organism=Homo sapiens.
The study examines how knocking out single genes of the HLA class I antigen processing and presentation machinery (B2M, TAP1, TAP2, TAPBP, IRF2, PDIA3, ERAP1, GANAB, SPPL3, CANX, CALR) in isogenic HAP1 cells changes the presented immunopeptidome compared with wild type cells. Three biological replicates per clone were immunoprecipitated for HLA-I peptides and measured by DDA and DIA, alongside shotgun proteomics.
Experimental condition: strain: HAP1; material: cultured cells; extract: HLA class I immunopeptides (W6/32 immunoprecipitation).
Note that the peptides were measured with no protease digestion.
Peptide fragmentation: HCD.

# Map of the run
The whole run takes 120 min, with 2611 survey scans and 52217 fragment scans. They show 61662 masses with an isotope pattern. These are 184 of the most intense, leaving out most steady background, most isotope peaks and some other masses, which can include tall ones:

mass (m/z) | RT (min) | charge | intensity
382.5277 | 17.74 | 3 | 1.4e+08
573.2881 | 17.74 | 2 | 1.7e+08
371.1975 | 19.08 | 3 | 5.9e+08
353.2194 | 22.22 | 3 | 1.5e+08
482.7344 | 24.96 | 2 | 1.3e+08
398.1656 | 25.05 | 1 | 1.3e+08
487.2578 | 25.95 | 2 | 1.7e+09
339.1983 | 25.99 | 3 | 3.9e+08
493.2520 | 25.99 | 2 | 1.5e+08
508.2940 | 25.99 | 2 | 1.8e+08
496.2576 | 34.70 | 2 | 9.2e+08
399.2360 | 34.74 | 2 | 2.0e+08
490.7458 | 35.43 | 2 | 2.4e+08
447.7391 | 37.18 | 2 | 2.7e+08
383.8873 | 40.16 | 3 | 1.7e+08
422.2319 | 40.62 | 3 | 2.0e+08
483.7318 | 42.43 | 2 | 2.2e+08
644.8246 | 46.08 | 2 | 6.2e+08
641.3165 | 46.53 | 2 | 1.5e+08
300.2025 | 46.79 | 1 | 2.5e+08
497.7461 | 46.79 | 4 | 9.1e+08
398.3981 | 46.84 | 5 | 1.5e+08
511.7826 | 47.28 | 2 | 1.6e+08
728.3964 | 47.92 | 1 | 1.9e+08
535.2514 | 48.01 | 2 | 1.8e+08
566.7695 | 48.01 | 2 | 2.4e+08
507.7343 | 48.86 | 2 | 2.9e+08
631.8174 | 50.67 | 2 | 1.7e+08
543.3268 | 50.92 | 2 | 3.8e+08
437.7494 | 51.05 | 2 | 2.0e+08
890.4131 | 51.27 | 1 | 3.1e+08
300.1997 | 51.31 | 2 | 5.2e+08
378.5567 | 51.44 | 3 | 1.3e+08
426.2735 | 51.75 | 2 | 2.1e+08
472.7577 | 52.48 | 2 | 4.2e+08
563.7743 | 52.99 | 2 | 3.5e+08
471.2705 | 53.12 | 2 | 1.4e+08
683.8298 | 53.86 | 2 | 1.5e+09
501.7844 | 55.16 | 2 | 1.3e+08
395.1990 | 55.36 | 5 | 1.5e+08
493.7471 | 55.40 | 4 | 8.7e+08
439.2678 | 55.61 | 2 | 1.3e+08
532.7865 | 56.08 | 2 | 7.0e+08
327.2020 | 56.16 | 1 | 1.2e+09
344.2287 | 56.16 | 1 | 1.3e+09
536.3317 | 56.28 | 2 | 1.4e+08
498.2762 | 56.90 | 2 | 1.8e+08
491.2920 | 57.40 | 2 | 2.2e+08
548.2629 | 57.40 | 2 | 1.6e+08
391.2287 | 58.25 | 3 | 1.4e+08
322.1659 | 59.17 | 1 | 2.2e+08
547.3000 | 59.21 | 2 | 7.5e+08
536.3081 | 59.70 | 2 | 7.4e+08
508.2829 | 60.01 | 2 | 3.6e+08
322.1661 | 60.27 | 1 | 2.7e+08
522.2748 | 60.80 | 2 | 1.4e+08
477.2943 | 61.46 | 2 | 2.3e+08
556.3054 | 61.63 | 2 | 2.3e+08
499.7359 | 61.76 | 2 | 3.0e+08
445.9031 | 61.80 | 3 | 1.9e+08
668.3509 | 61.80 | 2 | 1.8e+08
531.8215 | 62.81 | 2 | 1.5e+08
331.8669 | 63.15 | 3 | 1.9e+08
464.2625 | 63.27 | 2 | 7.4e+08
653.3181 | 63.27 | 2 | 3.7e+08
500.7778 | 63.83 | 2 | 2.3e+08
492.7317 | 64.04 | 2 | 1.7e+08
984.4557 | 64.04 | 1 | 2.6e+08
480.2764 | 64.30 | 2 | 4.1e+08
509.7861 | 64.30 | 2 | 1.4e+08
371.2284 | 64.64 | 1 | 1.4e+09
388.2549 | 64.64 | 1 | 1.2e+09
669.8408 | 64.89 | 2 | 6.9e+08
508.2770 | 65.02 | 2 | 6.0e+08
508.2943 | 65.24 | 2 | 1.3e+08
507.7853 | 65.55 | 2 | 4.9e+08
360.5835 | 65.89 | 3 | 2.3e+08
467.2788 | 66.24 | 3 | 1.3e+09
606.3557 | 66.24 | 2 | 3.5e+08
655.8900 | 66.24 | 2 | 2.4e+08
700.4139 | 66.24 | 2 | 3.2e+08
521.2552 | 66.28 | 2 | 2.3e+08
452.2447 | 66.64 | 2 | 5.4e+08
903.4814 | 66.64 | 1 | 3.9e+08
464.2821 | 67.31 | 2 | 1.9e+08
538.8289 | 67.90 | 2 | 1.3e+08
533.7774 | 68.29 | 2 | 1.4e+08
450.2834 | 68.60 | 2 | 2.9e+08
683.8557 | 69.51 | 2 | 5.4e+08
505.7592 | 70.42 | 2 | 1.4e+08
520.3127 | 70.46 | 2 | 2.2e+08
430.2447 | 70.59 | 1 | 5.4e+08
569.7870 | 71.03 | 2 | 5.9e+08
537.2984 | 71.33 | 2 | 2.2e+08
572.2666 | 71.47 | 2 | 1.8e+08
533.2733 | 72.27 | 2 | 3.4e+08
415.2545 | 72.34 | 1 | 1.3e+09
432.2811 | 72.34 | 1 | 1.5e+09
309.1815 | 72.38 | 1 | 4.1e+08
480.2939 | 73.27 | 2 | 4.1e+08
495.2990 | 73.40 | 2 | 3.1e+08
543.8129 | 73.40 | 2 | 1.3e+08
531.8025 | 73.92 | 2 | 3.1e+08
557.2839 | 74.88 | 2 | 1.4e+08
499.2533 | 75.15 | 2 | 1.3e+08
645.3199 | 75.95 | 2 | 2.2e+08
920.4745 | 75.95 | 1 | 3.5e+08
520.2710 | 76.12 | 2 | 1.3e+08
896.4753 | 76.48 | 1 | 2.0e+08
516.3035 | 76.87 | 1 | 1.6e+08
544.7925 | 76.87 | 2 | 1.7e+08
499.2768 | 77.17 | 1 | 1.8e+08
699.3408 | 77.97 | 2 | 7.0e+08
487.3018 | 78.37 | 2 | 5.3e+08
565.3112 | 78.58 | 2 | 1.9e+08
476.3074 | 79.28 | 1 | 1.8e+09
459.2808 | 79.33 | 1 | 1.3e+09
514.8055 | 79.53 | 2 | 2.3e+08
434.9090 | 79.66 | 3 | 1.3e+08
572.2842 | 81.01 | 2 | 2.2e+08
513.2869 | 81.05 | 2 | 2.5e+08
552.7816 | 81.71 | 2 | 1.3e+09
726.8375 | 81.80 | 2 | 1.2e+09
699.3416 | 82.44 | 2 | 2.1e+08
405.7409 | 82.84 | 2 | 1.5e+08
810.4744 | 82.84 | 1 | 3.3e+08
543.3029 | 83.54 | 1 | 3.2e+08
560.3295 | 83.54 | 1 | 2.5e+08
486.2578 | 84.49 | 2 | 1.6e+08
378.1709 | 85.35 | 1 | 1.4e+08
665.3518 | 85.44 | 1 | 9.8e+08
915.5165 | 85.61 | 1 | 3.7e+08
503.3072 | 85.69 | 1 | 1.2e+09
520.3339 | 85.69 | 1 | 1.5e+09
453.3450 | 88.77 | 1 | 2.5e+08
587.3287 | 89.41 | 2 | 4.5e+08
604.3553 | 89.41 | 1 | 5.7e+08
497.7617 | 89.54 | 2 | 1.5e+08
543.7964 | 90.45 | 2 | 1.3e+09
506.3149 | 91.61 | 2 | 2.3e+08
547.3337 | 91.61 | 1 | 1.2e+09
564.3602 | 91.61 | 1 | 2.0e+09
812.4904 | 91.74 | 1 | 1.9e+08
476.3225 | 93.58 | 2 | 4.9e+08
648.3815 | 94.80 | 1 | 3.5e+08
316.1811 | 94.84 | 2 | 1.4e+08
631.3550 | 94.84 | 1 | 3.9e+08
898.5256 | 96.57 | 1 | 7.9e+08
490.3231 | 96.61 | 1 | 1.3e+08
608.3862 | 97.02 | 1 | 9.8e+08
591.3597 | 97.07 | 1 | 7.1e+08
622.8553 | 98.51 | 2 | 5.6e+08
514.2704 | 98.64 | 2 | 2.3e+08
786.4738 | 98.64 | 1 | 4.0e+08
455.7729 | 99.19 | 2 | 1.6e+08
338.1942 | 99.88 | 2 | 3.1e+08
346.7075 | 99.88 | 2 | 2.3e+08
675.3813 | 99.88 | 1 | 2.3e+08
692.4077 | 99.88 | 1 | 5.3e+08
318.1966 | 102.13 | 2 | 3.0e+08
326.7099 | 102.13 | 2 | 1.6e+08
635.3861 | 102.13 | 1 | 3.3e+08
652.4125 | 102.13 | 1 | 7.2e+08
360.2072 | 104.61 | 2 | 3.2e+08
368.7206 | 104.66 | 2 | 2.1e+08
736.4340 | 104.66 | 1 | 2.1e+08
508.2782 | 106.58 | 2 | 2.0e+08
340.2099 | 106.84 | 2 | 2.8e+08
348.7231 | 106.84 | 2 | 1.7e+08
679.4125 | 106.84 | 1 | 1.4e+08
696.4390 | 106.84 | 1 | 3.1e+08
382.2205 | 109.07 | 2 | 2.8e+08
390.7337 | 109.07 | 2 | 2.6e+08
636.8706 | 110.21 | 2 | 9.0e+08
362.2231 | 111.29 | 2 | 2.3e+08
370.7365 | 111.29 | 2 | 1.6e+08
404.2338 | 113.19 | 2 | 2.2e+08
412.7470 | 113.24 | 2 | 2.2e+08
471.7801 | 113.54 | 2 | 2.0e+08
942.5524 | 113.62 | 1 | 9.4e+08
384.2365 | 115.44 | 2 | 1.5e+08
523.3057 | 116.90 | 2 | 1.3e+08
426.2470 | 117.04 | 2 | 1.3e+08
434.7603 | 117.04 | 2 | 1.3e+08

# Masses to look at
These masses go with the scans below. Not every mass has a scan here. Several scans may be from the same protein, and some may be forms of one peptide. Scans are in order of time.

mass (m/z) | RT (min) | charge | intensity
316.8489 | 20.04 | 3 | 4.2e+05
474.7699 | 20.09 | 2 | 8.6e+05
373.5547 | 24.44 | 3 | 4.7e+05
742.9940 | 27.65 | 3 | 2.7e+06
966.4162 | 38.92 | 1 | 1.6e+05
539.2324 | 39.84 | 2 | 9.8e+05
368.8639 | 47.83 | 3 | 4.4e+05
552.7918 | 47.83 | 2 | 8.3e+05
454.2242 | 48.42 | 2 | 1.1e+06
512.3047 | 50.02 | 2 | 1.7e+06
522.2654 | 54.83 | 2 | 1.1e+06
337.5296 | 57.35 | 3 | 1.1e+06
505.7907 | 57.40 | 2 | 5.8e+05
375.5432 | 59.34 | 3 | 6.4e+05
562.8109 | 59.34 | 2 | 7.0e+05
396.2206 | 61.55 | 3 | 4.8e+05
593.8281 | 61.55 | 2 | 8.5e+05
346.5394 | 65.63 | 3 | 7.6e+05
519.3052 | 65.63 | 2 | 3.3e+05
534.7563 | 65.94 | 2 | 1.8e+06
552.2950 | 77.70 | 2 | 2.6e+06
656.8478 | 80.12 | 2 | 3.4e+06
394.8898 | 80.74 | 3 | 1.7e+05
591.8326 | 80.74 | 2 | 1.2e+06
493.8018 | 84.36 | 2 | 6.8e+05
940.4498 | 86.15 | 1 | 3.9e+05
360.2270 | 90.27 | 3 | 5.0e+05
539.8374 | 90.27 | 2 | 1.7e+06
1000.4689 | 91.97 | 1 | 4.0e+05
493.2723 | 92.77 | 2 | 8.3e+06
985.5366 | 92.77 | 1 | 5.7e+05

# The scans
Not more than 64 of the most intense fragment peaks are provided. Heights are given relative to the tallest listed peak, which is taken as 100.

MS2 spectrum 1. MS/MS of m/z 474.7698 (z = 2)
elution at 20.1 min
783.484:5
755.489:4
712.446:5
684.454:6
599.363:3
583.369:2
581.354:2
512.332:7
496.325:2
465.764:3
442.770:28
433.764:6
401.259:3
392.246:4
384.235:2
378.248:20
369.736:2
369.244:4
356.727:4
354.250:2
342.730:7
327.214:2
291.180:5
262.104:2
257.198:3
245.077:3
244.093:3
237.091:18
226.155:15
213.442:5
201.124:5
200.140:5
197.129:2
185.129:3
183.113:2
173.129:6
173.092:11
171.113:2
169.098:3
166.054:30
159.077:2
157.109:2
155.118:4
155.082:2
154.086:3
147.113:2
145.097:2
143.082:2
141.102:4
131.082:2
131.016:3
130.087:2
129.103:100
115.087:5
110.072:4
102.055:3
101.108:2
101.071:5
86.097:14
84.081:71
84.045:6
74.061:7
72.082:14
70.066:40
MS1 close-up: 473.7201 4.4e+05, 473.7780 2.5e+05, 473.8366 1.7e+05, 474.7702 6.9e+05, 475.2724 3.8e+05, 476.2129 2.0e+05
Shortlist:
1) RAVGKSLAM[Oxidation] (confident)
Interpreted peaks: 166.054 [y1 +M[Oxidation]], 237.091 [y2 +A], 327.214 [b3 +RAV], 384.235 [b4 +G], 512.332 [b5 +K], 599.363 [b6 +S], 712.446 [b7 +L], 356.727 [b7^2], 783.484 [b8 +A], 392.246 [b8^2], 102.055 [y1-64], 173.092 [y2-64], 581.354 [b6-18], 291.180 [b6-18^2], 684.454 [a7], 755.489 [a8], 442.770 [precursor-64^2], 465.764 [precursor-18^2], 72.082 [imm. V], 84.081 [imm. K-17], 86.097 [imm. L/I], 101.108 [imm. K]

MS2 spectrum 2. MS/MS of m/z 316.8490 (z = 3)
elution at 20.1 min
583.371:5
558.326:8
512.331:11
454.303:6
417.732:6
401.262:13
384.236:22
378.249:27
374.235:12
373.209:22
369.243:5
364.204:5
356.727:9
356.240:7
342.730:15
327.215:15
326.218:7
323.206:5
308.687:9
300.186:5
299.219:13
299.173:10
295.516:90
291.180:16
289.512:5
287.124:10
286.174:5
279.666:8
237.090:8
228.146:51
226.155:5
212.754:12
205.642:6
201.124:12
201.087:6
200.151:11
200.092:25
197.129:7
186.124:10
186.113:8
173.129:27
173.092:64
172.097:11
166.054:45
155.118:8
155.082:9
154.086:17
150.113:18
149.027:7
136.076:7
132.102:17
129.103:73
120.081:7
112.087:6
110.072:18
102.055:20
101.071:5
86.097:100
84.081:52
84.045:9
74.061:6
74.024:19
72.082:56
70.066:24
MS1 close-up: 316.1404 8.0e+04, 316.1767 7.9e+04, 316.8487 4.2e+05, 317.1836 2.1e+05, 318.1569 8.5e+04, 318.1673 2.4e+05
The same neutral mass as scan 1, in a different charge state and at about the same time. The peaks in common include that scan's b3, b4, b5, b7^2, y1 and y2.
Shortlist:
1) RAVGKSLAM[Oxidation] (confident)
Interpreted peaks: 166.054 [y1 +M[Oxidation]], 237.090 [y2 +A], 228.146 [b2 +RA], 327.215 [b3 +V], 384.236 [b4 +G], 512.331 [b5 +K], 300.186 [b6^2 +S], 356.727 [b7^2 +L], 102.055 [y1-64], 173.092 [y2-64], 286.174 [y3-64], 373.209 [y4-64], 558.326 [y6-64], 291.180 [b6-18^2], 200.151 [a2], 299.219 [a3], 356.240 [a4], 295.516 [precursor-64^3], 72.082 [imm. V], 84.081 [imm. K-17], 86.097 [imm. L/I], 112.087 [imm. R-17]

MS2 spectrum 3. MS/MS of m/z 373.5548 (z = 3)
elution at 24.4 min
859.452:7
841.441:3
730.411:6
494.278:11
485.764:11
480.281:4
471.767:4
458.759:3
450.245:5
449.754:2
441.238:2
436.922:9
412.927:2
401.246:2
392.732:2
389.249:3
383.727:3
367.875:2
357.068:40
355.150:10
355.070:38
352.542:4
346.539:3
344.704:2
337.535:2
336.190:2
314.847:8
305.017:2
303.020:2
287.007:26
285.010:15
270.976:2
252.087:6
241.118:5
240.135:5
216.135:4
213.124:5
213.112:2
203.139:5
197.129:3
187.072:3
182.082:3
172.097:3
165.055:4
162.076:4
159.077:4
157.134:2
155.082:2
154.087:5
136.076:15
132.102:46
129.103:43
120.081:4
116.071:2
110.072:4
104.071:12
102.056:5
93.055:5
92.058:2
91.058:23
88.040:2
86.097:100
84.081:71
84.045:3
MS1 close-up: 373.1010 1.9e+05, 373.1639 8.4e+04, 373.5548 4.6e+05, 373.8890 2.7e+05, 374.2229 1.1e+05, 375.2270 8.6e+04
Shortlist:
1) KESKSKIDAL (fairly confident)
Interpreted peaks: 132.102 [y1 +L], 203.139 [y2 +A], 344.704 [b6^2], 401.246 [b7^2 +I], 458.759 [b8^2 +D], 494.278 [b9^2 +A], 240.135 [b2-18], 241.118 [b2-17], 336.190 [b6-17^2], 392.732 [b7-17^2], 449.754 [b8-18^2], 450.245 [b8-17^2], 485.764 [b9-17^2], 367.875 [precursor-17^3], 84.045 [imm. E-18], 84.081 [imm. K-17], 86.097 [imm. L/I], 88.040 [imm. D], 102.056 [imm. E]

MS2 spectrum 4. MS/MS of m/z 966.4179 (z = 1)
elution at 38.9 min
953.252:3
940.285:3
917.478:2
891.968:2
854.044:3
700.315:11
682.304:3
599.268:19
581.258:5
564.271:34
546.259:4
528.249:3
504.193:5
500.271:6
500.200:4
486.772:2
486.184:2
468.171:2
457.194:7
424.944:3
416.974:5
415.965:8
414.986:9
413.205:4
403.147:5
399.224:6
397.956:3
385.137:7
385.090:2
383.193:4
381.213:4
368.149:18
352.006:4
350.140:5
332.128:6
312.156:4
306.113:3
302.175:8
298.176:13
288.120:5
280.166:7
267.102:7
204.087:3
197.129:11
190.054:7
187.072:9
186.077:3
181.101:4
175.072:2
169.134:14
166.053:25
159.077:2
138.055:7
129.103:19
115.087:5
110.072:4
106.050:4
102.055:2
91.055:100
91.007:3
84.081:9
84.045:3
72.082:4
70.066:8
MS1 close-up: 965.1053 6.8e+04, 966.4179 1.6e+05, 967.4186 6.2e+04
Shortlist:
1) GETDPVTTM[Oxidation] (confident)
Interpreted peaks: 166.053 [y1 +M[Oxidation]], 267.102 [y2 +T], 368.149 [y3 +T], 564.271 [y5 +PV], 187.072 [b2 +GE], 288.120 [b3 +T], 403.147 [b4 +D], 500.200 [b5 +P], 599.268 [b6 +V], 700.315 [b7 +T], 350.140 [y3-18], 500.271 [y5-64], 546.259 [y5-18], 385.137 [b4-18], 581.258 [b6-18], 682.304 [b7-18], 159.077 [a2], 280.166 [int(PVT-18)], 298.176 [int(PVT)], 312.156 [int(DPV)], 399.224 [int(PVTT)], 413.205 [int(TDPV)], 70.066 [imm. P], 72.082 [imm. V], 84.045 [imm. E-18], 102.055 [imm. E]

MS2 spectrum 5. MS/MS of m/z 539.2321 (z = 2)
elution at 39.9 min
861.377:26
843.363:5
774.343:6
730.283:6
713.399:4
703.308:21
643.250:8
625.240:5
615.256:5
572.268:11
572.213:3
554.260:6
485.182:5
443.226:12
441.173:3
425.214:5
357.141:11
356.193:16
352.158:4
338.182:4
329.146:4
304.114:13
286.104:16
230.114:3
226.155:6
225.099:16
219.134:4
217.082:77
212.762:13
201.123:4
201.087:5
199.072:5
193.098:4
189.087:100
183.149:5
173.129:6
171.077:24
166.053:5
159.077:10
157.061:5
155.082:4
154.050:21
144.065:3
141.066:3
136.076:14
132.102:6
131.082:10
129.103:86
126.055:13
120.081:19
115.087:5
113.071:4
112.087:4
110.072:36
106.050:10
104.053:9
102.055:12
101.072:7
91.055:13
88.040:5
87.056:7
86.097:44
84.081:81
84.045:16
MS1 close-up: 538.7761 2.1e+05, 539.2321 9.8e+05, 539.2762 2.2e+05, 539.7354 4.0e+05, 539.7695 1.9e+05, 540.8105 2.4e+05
Shortlist:
1) SESAMESHSL (confident)
Interpreted peaks: 132.102 [y1 +L], 219.134 [y2 +S], 356.193 [y3 +H], 443.226 [y4 +S], 572.268 [y5 +E], 703.308 [y6 +M], 352.158 [y6^2], 774.343 [y7 +A], 861.377 [y8 +S], 217.082 [b2 +SE], 304.114 [b3 +S], 201.123 [y2-18], 338.182 [y3-18], 425.214 [y4-18], 554.260 [y5-18], 843.363 [y8-18], 199.072 [b2-18], 286.104 [b3-18], 357.141 [b4-18], 189.087 [a2], 131.082 [int(SA-28)], 141.066 [int(SA-18)], 159.077 [int(SA)], 225.099 [int(SH)], 441.173 [int(ESHS)], 485.182 [int(MESH)], 84.045 [imm. E-18], 86.097 [imm. L/I], 102.055 [imm. E], 104.053 [imm. M], 110.072 [imm. H]

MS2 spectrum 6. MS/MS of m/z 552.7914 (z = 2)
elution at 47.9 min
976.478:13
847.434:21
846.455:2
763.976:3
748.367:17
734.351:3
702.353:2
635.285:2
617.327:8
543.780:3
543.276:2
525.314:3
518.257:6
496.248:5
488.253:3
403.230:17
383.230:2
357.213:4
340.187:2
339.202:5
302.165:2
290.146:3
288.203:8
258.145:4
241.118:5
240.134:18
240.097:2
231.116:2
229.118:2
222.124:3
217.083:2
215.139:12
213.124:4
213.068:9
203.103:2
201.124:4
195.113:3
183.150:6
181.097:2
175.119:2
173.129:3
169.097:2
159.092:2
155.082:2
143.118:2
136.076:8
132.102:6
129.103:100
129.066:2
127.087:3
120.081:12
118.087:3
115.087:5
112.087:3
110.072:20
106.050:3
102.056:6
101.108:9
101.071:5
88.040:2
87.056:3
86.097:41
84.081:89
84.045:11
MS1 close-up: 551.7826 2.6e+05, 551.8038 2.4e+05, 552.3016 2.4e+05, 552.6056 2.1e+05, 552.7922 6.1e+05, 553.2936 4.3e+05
Shortlist:
1) KEVMVDDRL (confident)
Interpreted peaks: 132.102 [y1 +L], 288.203 [y2 +R], 403.230 [y3 +D], 518.257 [y4 +D], 617.327 [y5 +V], 748.367 [y6 +M], 847.434 [y7 +V], 976.478 [y8 +E], 258.145 [b2 +KE], 357.213 [b3 +V], 488.253 [b4 +M], 702.353 [b6 +VD], 240.134 [b2-18], 241.118 [b2-17], 339.202 [b3-18], 340.187 [b3-17], 101.108 [a1], 543.780 [precursor-18^2], 84.045 [imm. E-18], 84.081 [imm. K-17], 86.097 [imm. L/I], 88.040 [imm. D], 102.056 [imm. E], 112.087 [imm. R-17]

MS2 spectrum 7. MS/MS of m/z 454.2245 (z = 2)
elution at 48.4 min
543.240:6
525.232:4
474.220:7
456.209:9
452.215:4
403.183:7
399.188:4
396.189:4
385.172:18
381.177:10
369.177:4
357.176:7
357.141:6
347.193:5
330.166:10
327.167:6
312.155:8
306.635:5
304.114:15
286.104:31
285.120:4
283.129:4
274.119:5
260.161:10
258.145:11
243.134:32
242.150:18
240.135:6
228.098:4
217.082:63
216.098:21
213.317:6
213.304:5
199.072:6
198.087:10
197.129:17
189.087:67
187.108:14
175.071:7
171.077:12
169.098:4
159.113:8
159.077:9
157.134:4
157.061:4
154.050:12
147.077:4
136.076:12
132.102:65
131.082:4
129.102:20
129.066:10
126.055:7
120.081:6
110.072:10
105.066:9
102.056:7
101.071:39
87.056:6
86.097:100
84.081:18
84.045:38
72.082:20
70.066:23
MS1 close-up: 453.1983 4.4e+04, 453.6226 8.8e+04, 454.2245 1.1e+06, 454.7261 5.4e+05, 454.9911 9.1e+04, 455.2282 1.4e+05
Shortlist:
1) SESVASSQL (confident)
Interpreted peaks: 132.102 [y1 +L], 260.161 [y2 +Q], 347.193 [y3 +S], 217.082 [b2 +SE], 304.114 [b3 +S], 403.183 [b4 +V], 474.220 [b5 +A], 242.150 [y2-18], 243.134 [y2-17], 330.166 [y3-17], 199.072 [b2-18], 286.104 [b3-18], 385.172 [b4-18], 456.209 [b5-18], 543.240 [b6-18], 189.087 [a2], 131.082 [int(AS-28)], 147.077 [int(SS-28)], 157.061 [int(SS-18)], 159.077 [int(AS)], 159.113 [int(SV-28)], 169.098 [int(SV-18)], 175.071 [int(SS)], 187.108 [int(SV)], 198.087 [int(SQ-18)], 216.098 [int(SQ)], 240.135 [int(SVA-18)], 258.145 [int(SVA)], 72.082 [imm. V], 84.045 [imm. E-18], 86.097 [imm. L/I], 101.071 [imm. Q], 102.056 [imm. E]

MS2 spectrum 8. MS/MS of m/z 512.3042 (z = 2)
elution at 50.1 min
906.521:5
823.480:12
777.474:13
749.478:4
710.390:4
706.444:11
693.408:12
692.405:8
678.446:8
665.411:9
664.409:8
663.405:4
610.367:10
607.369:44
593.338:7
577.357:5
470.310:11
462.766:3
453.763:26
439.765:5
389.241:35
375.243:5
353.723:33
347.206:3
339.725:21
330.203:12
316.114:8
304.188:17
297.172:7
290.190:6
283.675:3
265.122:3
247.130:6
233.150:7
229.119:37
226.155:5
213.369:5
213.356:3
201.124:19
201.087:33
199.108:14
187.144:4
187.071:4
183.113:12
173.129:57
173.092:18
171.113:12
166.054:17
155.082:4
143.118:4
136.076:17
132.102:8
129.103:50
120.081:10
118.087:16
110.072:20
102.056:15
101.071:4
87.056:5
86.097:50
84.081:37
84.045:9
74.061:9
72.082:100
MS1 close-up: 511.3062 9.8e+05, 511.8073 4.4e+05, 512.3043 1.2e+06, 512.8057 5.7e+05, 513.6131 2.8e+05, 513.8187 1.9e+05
Shortlist:
1) SILRHVAEV (confident)
Interpreted peaks: 118.087 [y1 +V], 247.130 [y2 +E], 710.390 [y6], 823.480 [y7 +L], 201.124 [b2 +SI], 470.310 [b4 +LR], 607.369 [b5 +H], 304.188 [b5^2], 706.444 [b6 +V], 353.723 [b6^2], 777.474 [b7 +A], 389.241 [b7^2], 906.521 [b8 +E], 453.763 [b8^2], 229.119 [y2-18], 183.113 [b2-18], 173.129 [a2], 678.446 [a6], 749.478 [a7], 143.118 [int(VA-28)], 171.113 [int(VA)], 173.092 [int(AE-28)], 201.087 [int(AE)], 72.082 [imm. V], 84.045 [imm. E-18], 86.097 [imm. L/I], 102.056 [imm. E], 110.072 [imm. H]

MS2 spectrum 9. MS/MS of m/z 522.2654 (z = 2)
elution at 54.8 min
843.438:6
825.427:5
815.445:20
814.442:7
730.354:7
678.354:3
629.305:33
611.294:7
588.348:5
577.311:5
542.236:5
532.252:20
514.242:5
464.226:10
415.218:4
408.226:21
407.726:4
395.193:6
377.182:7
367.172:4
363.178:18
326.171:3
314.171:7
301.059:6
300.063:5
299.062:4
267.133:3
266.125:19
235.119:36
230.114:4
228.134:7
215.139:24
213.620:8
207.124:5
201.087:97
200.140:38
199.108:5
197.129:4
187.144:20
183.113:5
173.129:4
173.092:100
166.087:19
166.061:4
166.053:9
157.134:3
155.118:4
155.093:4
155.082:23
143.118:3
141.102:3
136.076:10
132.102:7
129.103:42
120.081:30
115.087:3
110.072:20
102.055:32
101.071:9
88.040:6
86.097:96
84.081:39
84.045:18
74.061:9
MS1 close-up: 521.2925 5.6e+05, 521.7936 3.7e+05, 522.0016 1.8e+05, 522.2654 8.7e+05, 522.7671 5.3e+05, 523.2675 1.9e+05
Shortlist:
1) AELTPHQTF (confident)
Interpreted peaks: 166.087 [y1 +F], 267.133 [y2 +T], 395.193 [y3 +Q], 532.252 [y4 +H], 629.305 [y5 +P], 730.354 [y6 +T], 843.438 [y7 +L], 201.087 [b2 +AE], 314.171 [b3 +L], 415.218 [b4 +T], 377.182 [y3-18], 514.242 [y4-18], 611.294 [y5-18], 825.427 [y7-18], 173.092 [a2], 187.144 [int(LT-28)], 197.129 [int(LT-18)], 199.108 [int(TP)], 207.124 [int(PH-28)], 215.139 [int(LT)], 230.114 [int(QT)], 235.119 [int(PH)], 266.125 [int(HQ)], 363.178 [int(PHQ)], 367.172 [int(HQT)], 464.226 [int(TPHQ)], 74.061 [imm. T], 84.045 [imm. E-18], 86.097 [imm. L/I], 101.071 [imm. Q], 102.055 [imm. E], 110.072 [imm. H], 120.081 [imm. F]

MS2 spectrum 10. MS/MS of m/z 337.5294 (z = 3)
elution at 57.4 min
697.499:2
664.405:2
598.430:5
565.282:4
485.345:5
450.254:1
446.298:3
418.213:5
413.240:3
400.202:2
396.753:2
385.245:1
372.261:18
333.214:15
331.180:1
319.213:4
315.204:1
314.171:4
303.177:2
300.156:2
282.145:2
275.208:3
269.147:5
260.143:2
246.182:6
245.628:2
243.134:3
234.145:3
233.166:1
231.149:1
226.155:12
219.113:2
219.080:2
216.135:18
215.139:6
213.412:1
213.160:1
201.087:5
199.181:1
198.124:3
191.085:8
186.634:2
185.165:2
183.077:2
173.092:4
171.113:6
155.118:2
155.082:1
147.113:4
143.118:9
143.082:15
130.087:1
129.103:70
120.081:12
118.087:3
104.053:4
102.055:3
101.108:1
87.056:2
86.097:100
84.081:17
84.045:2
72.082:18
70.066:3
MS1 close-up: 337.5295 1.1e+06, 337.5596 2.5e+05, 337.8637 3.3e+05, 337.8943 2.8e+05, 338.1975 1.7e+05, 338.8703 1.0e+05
Shortlist:
1) SMKAFISKV (confident)
Interpreted peaks: 118.087 [y1 +V], 246.182 [y2 +K], 333.214 [y3 +S], 446.298 [y4 +I], 664.405 [y6 +AF], 396.753 [y7^2 +K], 219.080 [b2 +SM], 418.213 [b4 +KA], 565.282 [b5 +F], 315.204 [y3-18], 215.139 [y4-17^2], 400.202 [b4-18], 191.085 [a2], 198.124 [int(SK-18)], 216.135 [int(SK)], 219.113 [int(AF)], 260.143 [int(MK)], 331.180 [int(MKA)], 72.082 [imm. V], 84.081 [imm. K-17], 86.097 [imm. L/I], 101.108 [imm. K], 104.053 [imm. M], 120.081 [imm. F]

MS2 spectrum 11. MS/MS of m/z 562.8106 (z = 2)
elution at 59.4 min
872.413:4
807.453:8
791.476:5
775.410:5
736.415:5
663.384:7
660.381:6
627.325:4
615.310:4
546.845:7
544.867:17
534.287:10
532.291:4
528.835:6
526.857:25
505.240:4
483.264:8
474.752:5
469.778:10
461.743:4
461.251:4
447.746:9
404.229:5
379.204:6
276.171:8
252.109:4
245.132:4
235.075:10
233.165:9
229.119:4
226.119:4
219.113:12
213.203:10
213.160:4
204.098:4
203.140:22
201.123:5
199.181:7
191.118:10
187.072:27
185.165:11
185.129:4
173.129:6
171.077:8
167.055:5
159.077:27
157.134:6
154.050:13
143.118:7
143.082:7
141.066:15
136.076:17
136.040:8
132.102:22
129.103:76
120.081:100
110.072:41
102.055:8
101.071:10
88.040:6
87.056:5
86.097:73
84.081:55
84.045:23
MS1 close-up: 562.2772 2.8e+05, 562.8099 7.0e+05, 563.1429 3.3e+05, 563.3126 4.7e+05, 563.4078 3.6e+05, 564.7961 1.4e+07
Shortlist:
1) GEFKNKAFAL (confident)
Interpreted peaks: 132.102 [y1 +L], 203.140 [y2 +A], 663.384 [y6], 791.476 [y7 +K], 469.778 [y8^2 +F], 187.072 [b2 +GE], 775.410 [b7], 461.743 [b8^2 +F], 185.129 [y2-18], 379.204 [b7-18^2], 159.077 [a2], 461.251 [int(NKAF)], 84.045 [imm. E-18], 84.081 [imm. K-17], 86.097 [imm. L/I], 87.056 [imm. N], 102.055 [imm. E], 120.081 [imm. F]

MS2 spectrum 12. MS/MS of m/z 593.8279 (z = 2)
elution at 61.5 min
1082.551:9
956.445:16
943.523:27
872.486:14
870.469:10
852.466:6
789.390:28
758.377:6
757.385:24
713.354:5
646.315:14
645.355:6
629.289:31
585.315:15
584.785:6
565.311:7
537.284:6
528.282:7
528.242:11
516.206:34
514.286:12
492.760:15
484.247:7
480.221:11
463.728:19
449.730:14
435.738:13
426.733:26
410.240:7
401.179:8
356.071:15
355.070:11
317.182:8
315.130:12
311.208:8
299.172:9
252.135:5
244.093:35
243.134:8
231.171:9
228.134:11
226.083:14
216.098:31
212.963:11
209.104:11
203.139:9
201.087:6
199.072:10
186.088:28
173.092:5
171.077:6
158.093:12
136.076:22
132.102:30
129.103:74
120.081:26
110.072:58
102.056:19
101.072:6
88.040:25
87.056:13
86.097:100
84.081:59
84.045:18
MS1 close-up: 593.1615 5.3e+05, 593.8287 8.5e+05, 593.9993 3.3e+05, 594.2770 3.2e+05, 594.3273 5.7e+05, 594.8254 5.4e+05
Shortlist:
1) REDDIKINAL (confident)
Interpreted peaks: 132.102 [y1 +L], 203.139 [y2 +A], 317.182 [y3 +N], 401.179 [b3 +RED], 516.206 [b4 +D], 629.289 [b5 +I], 757.385 [b6 +K], 870.469 [b7 +I], 435.738 [b7^2], 492.760 [b8^2 +N], 528.282 [b9^2 +A], 299.172 [y3-18], 852.466 [b7-18], 426.733 [b7-18^2], 484.247 [b8-17^2], 585.315 [precursor-17^2], 84.045 [imm. E-18], 84.081 [imm. K-17], 86.097 [imm. L/I], 87.056 [imm. N], 88.040 [imm. D], 102.056 [imm. E]

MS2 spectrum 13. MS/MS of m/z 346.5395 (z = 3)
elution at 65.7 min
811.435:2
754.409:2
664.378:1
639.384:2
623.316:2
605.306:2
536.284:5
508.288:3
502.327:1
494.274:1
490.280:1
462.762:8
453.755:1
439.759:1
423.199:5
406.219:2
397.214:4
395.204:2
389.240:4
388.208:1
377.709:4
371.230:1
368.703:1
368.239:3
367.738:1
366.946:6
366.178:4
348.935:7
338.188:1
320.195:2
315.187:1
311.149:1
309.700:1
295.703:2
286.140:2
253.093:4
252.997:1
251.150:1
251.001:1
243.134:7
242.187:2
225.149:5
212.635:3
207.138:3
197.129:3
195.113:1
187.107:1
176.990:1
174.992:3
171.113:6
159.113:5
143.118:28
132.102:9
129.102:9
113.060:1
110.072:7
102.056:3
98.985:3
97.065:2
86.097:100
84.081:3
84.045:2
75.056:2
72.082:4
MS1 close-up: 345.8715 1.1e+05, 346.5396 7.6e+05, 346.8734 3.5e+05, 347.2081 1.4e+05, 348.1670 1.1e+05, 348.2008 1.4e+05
Shortlist:
1) IGIDHIKEL (confident)
Interpreted peaks: 132.102 [y1 +L], 389.240 [y3 +KE], 502.327 [y4 +I], 639.384 [y5 +H], 320.195 [y5^2], 754.409 [y6 +D], 377.709 [y6^2], 462.762 [y8^2 +GI], 171.113 [b2 +IG], 536.284 [b5 +IDH], 453.755 [b8^2 +IKE], 243.134 [y2-18], 371.230 [y3-18], 368.703 [y6-18^2], 143.118 [a2], 508.288 [a5], 242.187 [int(IK)], 251.150 [int(HI)], 253.093 [int(DH)], 286.140 [int(GID)], 366.178 [int(IDH)], 423.199 [int(GIDH)], 494.274 [int(DHIK)], 84.045 [imm. E-18], 84.081 [imm. K-17], 86.097 [imm. L/I], 102.056 [imm. E], 110.072 [imm. H]

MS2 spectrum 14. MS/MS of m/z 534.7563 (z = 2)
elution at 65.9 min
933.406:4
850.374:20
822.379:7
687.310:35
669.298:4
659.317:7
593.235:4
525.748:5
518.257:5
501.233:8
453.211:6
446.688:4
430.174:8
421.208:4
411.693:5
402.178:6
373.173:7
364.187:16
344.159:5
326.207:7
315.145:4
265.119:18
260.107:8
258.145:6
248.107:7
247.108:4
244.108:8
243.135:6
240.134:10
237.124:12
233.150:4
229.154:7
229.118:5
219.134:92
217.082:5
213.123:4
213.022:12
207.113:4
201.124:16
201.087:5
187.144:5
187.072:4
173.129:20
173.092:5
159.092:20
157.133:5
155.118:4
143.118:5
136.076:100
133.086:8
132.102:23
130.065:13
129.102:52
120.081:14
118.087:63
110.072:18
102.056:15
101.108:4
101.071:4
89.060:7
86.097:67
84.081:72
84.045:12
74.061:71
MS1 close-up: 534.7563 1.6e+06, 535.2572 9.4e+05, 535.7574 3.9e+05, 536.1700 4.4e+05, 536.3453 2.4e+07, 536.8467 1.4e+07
Shortlist:
1) KEDAGWYTV (confident)
Interpreted peaks: 118.087 [y1 +V], 219.134 [y2 +T], 258.145 [b2 +KE], 373.173 [b3 +D], 501.233 [b5 +AG], 687.310 [b6 +W], 344.159 [b6^2], 850.374 [b7 +Y], 201.124 [y2-18], 364.187 [y3-18], 240.134 [b2-18], 669.298 [b6-18], 933.406 [b8-18], 101.108 [a1], 659.317 [a6], 822.379 [a7], 525.748 [precursor-18^2], 187.072 [int(DA)], 237.124 [int(YT-28)], 244.108 [int(GW)], 247.108 [int(YT-18)], 265.119 [int(YT)], 315.145 [int(AGW)], 430.174 [int(DAGW)], 74.061 [imm. T], 84.045 [imm. E-18], 84.081 [imm. K-17], 102.056 [imm. E], 136.076 [imm. Y], 159.092 [imm. W]

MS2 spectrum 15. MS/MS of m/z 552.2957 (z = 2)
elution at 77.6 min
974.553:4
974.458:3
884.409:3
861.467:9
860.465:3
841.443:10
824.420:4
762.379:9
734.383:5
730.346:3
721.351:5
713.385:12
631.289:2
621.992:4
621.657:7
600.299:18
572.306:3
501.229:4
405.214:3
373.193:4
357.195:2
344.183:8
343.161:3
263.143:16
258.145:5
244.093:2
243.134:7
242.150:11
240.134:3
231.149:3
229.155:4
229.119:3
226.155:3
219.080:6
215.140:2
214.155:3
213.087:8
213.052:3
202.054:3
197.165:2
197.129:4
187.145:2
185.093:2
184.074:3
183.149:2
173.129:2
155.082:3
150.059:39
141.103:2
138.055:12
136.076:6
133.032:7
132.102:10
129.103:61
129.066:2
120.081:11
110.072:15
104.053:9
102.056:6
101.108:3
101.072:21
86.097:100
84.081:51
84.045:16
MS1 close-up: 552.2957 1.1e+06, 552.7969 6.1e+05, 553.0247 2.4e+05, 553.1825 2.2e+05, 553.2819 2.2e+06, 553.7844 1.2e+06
Shortlist:
1) KEDQVIQLM (confident)
Interpreted peaks: 150.059 [y1 +M], 263.143 [y2 +L], 258.145 [b2 +KE], 501.229 [b4 +DQ], 600.299 [b5 +V], 713.385 [b6 +I], 357.195 [b6^2], 841.443 [b7 +Q], 373.193 [y3-18], 240.134 [b2-18], 824.420 [b7-17], 101.108 [a1], 572.306 [a5], 343.161 [int(DQV)], 84.045 [imm. E-18], 84.081 [imm. K-17], 86.097 [imm. L/I], 101.072 [imm. Q], 102.056 [imm. E], 104.053 [imm. M]

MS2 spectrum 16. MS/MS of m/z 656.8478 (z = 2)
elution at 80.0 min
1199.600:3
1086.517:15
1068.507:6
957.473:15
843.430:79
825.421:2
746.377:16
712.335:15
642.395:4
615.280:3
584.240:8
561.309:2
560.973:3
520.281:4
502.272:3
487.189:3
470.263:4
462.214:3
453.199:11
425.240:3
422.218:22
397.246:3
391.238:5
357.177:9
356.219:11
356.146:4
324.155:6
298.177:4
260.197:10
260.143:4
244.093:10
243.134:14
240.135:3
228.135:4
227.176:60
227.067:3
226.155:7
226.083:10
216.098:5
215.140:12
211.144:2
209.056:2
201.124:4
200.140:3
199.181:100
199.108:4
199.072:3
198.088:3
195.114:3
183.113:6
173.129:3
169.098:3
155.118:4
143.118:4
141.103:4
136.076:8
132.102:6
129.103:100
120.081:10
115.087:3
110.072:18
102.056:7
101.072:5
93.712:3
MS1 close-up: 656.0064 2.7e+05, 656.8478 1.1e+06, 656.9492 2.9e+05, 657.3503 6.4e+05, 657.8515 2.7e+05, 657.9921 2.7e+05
Shortlist:
1) ILENPPEEMKL (confident)
Interpreted peaks: 132.102 [y1 +L], 260.197 [y2 +K], 391.238 [y3 +M], 520.281 [y4 +E], 746.377 [y6 +PE], 843.430 [y7 +P], 422.218 [y7^2], 957.473 [y8 +N], 1086.517 [y9 +E], 1199.600 [y10 +L], 227.176 [b2 +IL], 356.219 [b3 +E], 470.263 [b4 +N], 502.272 [y4-18], 825.421 [y7-18], 1068.507 [y9-18], 199.181 [a2], 195.114 [int(PP)], 215.140 [int(LE-28)], 216.098 [int(EN-28)], 226.083 [int(EN-18)], 243.134 [int(LE)], 244.093 [int(EN)], 260.143 [int(MK)], 324.155 [int(PPE)], 356.146 [int(PEE)], 357.177 [int(LEN)], 453.199 [int(PPEE)], 487.189 [int(PEEM)], 584.240 [int(PPEEM)], 615.280 [int(PEEMK)], 712.335 [int(PPEEMK)], 102.056 [imm. E]

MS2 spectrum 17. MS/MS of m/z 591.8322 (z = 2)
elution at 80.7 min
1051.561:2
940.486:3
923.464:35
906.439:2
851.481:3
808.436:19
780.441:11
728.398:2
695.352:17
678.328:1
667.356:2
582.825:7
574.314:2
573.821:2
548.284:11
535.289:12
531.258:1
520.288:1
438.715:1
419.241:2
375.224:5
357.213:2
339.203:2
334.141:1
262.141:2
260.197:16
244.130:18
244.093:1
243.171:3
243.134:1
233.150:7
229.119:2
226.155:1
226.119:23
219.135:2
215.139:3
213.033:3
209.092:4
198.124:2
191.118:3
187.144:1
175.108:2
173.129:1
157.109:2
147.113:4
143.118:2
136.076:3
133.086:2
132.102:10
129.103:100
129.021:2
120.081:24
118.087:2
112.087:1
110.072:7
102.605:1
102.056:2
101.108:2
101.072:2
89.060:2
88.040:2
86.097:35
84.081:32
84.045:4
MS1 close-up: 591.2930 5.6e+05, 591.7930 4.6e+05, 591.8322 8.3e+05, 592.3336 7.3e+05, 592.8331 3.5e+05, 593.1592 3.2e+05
Shortlist:
1) RVYEFLDKL (confident)
Interpreted peaks: 132.102 [y1 +L], 260.197 [y2 +K], 375.224 [y3 +D], 419.241 [b3 +RVY], 548.284 [b4 +E], 695.352 [b5 +F], 808.436 [b6 +L], 923.464 [b7 +D], 1051.561 [b8 +K], 243.171 [y2-17], 357.213 [y3-18], 531.258 [b4-17], 678.328 [b5-17], 906.439 [b7-17], 520.288 [a4], 667.356 [a5], 780.441 [a6], 582.825 [precursor-18^2], 229.119 [int(LD)], 244.130 [int(DK)], 84.045 [imm. E-18], 84.081 [imm. K-17], 86.097 [imm. L/I], 88.040 [imm. D], 101.108 [imm. K], 102.056 [imm. E], 112.087 [imm. R-17], 120.081 [imm. F], 136.076 [imm. Y]

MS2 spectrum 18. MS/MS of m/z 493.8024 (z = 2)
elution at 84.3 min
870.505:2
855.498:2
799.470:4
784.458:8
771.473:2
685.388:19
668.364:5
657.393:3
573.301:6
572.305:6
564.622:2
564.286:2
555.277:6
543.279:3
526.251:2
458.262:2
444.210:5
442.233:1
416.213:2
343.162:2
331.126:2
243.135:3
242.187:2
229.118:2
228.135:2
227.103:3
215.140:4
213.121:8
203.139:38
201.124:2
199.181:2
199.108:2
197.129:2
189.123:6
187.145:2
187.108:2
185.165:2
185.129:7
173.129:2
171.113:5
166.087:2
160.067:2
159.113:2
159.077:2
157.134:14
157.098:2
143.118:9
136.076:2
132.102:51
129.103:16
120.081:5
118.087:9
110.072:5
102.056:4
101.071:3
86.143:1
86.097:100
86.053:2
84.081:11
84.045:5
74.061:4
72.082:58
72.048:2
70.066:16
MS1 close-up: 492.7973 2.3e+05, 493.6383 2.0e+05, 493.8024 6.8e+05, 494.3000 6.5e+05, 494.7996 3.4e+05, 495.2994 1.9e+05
Shortlist:
1) KLTDNLVAL (fairly confident)
Interpreted peaks: 132.102 [y1 +L], 203.139 [y2 +A], 242.187 [b2 +KL], 458.262 [b4 +TD], 572.305 [b5 +N], 685.388 [b6 +L], 784.458 [b7 +V], 855.498 [b8 +A], 185.129 [y2-18], 555.277 [b5-17], 668.364 [b6-17], 657.393 [a6], 143.118 [int(VA-28)], 171.113 [int(VA)], 187.145 [int(LT-28)], 197.129 [int(LT-18)], 215.140 [int(LT)], 228.135 [int(NL)], 331.126 [int(TDN)], 343.162 [int(DNL)], 442.233 [int(DNLV)], 444.210 [int(LTDN)], 72.082 [imm. V], 74.061 [imm. T], 84.081 [imm. K-17], 86.097 [imm. L/I]

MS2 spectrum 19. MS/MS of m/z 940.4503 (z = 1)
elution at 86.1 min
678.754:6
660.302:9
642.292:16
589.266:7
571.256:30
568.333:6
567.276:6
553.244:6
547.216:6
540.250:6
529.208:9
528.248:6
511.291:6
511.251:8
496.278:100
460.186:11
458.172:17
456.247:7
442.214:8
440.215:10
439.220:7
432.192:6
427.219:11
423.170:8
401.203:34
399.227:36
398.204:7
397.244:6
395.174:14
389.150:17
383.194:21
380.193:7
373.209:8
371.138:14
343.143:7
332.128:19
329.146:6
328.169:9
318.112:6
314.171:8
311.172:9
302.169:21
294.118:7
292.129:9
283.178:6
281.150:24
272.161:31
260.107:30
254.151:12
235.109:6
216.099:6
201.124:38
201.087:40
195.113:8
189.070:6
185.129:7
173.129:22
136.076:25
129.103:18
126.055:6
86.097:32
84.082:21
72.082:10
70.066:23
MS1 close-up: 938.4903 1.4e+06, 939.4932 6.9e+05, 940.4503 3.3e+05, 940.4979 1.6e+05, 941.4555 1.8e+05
Shortlist:
1) SIAEMGAYV (fairly confident)
Interpreted peaks: 281.150 [y2 +YV], 540.250 [y5 +MGA], 201.124 [b2 +SI], 272.161 [b3 +A], 401.203 [b4 +E], 589.266 [b6 +MG], 660.302 [b7 +A], 383.194 [b4-18], 571.256 [b6-18], 642.292 [b7-18], 173.129 [a2], 373.209 [a4], 260.107 [int(MGA)], 292.129 [int(GAY)], 314.171 [int(IAE)], 318.112 [int(EMG)], 332.128 [int(AEM)], 389.150 [int(AEMG)], 423.170 [int(MGAY)], 72.082 [imm. V], 86.097 [imm. L/I], 136.076 [imm. Y]

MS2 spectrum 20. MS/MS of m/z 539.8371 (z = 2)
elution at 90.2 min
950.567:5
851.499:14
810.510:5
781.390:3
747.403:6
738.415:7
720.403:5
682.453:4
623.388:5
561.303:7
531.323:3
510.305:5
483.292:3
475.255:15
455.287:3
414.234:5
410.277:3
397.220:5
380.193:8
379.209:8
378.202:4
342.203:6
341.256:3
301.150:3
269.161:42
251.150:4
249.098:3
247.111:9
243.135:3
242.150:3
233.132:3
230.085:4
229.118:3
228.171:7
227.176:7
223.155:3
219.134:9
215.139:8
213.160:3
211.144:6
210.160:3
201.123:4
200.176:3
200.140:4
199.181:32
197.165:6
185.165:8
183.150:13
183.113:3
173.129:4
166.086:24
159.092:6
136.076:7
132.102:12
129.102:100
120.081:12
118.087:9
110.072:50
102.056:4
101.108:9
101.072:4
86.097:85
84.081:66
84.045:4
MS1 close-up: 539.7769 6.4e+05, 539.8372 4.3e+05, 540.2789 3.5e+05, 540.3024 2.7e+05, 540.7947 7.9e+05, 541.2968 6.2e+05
Shortlist:
1) KVLDILQHI (confident)
Interpreted peaks: 132.102 [y1 +I], 269.161 [y2 +H], 397.220 [y3 +Q], 510.305 [y4 +L], 623.388 [y5 +I], 738.415 [y6 +D], 851.499 [y7 +L], 950.567 [y8 +V], 228.171 [b2 +KV], 341.256 [b3 +L], 682.453 [b6 +DIL], 810.510 [b7 +Q], 251.150 [y2-18], 379.209 [y3-18], 380.193 [y3-17], 720.403 [y6-18], 210.160 [b2-18], 211.144 [b2-17], 101.108 [a1], 200.176 [a2], 531.323 [precursor-17^2], 342.203 [int(LDI)], 455.287 [int(LDIL)], 84.045 [imm. Q-17], 84.081 [imm. K-17], 86.097 [imm. L/I], 101.072 [imm. Q], 110.072 [imm. H]

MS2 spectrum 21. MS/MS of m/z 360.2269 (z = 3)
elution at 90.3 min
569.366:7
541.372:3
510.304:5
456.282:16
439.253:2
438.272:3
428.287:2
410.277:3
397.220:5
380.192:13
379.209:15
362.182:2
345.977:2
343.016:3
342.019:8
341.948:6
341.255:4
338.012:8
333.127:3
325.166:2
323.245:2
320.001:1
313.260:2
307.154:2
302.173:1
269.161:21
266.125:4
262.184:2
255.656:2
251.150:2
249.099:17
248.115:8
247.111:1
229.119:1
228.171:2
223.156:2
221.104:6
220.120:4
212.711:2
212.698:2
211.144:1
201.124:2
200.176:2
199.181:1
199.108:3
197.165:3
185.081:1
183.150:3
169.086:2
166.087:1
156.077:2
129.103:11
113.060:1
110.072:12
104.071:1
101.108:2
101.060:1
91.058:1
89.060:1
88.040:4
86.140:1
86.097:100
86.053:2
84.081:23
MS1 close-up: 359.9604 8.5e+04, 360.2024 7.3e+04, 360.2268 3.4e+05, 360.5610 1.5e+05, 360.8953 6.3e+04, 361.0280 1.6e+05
The same neutral mass as scan 20, at another charge and at about the same time. Recurring here: that scan's b2, b3, y2, y3 and y4.
Shortlist:
1) KVLDILQHI (confident)
Interpreted peaks: 269.161 [y2 +HI], 397.220 [y3 +Q], 510.304 [y4 +L], 255.656 [y4^2], 228.171 [b2 +KV], 341.255 [b3 +L], 456.282 [b4 +D], 569.366 [b5 +I], 251.150 [y2-18], 379.209 [y3-18], 380.192 [y3-17], 211.144 [b2-17], 323.245 [b3-18], 438.272 [b4-18], 439.253 [b4-17], 101.108 [a1], 200.176 [a2], 313.260 [a3], 428.287 [a4], 541.372 [a5], 201.124 [int(LD-28)], 229.119 [int(LD)], 266.125 [int(QH)], 84.081 [imm. K-17], 86.097 [imm. L/I], 88.040 [imm. D], 110.072 [imm. H]

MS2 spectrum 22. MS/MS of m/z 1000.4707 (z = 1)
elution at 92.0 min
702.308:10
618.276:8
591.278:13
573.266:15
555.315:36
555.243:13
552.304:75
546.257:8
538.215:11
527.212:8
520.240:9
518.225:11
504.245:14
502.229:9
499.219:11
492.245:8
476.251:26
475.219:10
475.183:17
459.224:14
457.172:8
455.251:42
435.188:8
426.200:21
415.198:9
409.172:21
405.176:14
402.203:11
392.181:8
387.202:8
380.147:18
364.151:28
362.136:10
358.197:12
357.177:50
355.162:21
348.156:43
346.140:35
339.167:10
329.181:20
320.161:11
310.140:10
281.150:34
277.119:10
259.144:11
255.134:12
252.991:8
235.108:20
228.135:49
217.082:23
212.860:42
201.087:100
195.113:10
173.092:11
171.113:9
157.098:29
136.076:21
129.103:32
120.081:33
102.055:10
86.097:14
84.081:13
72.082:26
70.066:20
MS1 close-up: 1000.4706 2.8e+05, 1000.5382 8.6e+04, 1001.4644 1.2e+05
Shortlist:
1) GVAEFSEYV (confident)
Interpreted peaks: 281.150 [y2 +YV], 157.098 [b2 +GV], 228.135 [b3 +A], 357.177 [b4 +E], 504.245 [b5 +F], 591.278 [b6 +S], 392.181 [y3-18], 339.167 [b4-18], 573.266 [b6-18], 702.308 [b7-18], 129.103 [a2], 329.181 [a4], 476.251 [a5], 346.140 [int(EFS-18)], 348.156 [int(AEF)], 362.136 [int(SEY-18)], 364.151 [int(EFS)], 380.147 [int(SEY)], 435.188 [int(AEFS)], 527.212 [int(FSEY)], 72.082 [imm. V], 102.055 [imm. E], 120.081 [imm. F], 136.076 [imm. Y]

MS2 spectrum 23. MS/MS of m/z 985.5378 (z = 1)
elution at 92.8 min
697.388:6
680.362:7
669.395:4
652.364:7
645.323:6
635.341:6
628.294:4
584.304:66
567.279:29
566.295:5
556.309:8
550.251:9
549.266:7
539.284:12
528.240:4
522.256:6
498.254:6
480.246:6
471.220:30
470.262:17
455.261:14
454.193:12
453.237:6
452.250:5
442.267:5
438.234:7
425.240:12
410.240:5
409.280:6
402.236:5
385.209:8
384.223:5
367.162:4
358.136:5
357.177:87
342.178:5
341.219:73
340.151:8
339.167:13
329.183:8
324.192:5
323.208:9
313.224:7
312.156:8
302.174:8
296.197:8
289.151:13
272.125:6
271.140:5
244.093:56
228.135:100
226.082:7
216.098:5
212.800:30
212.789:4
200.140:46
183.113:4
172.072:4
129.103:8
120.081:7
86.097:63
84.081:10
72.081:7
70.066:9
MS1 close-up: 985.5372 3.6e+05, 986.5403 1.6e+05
Shortlist:
1) NLINEINGV (confident)
Interpreted peaks: 289.151 [y3 +NGV], 402.236 [y4 +I], 645.323 [y6 +NE], 228.135 [b2 +NL], 341.219 [b3 +I], 455.261 [b4 +N], 584.304 [b5 +E], 697.388 [b6 +I], 271.140 [y3-18], 384.223 [y4-18], 385.209 [y4-17], 628.294 [y6-17], 438.234 [b4-17], 566.295 [b5-18], 567.279 [b5-17], 680.362 [b6-17], 200.140 [a2], 313.224 [a3], 556.309 [a5], 669.395 [a6], 172.072 [int(NG)], 216.098 [int(NE-28)], 226.082 [int(NE-18)], 244.093 [int(NE)], 339.167 [int(INE-18)], 357.177 [int(INE)], 470.262 [int(LINE)], 471.220 [int(NEIN)], 72.081 [imm. V], 86.097 [imm. L/I]

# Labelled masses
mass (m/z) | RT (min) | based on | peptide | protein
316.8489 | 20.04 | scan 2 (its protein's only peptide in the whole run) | RAVGKSLAM[Oxidation] | ECHS1 (rests on one peptide)
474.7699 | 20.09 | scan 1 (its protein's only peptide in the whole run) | RAVGKSLAM[Oxidation] | ECHS1 (rests on one peptide)
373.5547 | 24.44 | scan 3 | KESKSKIDAL | CEP70
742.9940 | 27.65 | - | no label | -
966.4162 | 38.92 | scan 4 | GETDPVTTM[Oxidation] | HAGH
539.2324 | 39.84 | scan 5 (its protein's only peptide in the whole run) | SESAMESHSL | ANKRD46 (rests on one peptide)
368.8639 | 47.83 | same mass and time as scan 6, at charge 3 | KEVMVDDRL | RAB7A
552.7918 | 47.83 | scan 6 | KEVMVDDRL | RAB7A
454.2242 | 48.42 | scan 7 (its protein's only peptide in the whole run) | SESVASSQL | ZFAND6 (rests on one peptide)
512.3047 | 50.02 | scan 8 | SILRHVAEV | EIF2S1
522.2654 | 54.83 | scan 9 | AELTPHQTF | RPN2
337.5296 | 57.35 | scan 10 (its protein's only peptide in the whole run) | SMKAFISKV | ECD (rests on one peptide)
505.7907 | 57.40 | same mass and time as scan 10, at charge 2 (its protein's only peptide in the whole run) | SMKAFISKV | ECD (rests on one peptide)
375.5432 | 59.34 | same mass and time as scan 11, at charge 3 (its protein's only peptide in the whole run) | GEFKNKAFAL | PPA2 (rests on one peptide)
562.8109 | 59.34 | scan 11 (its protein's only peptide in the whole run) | GEFKNKAFAL | PPA2 (rests on one peptide)
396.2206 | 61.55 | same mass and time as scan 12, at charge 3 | REDDIKINAL | ZDBF2
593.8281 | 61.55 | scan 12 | REDDIKINAL | ZDBF2
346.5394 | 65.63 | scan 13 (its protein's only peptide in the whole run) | IGIDHIKEL | PCMT1 (rests on one peptide)
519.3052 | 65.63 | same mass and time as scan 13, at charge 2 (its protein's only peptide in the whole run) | IGIDHIKEL | PCMT1 (rests on one peptide)
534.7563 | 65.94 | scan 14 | KEDAGWYTV | PALLD
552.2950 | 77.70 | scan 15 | KEDQVIQLM | RPN2
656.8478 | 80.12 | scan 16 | ILENPPEEMKL | EIF4G3
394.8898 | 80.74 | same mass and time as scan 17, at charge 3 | RVYEFLDKL | PSMD3
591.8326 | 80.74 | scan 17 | RVYEFLDKL | PSMD3
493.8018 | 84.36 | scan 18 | KLTDNLVAL | CDK16
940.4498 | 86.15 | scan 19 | SIAEMGAYV | EIF2S1
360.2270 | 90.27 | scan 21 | KVLDILQHI | FBXO21
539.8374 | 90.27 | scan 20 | KVLDILQHI | FBXO21
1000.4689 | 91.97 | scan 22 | GVAEFSEYV | MAP1A
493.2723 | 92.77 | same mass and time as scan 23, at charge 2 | NLINEINGV | EIF4G3
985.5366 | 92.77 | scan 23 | NLINEINGV | EIF4G3

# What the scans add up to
- Scans 8 and 19: 2 peptides of Eukaryotic translation initiation factor 2 subunit 1 (EIF2S1, P05198). These scans cover residues 26-34 and 110-118 of its 315 residues.
- Scans 9 and 15: 2 peptides of Dolichyl-diphosphooligosaccharide--protein glycosyltransferase subunit 2 (RPN2, P04844). These scans cover residues 229-237 and 427-435 of its 631 residues.
- Scans 16 and 23: 2 peptides of Eukaryotic translation initiation factor 4 gamma 3 (EIF4G3, O43432). These scans cover residues 354-362 and 389-399 of its 1585 residues.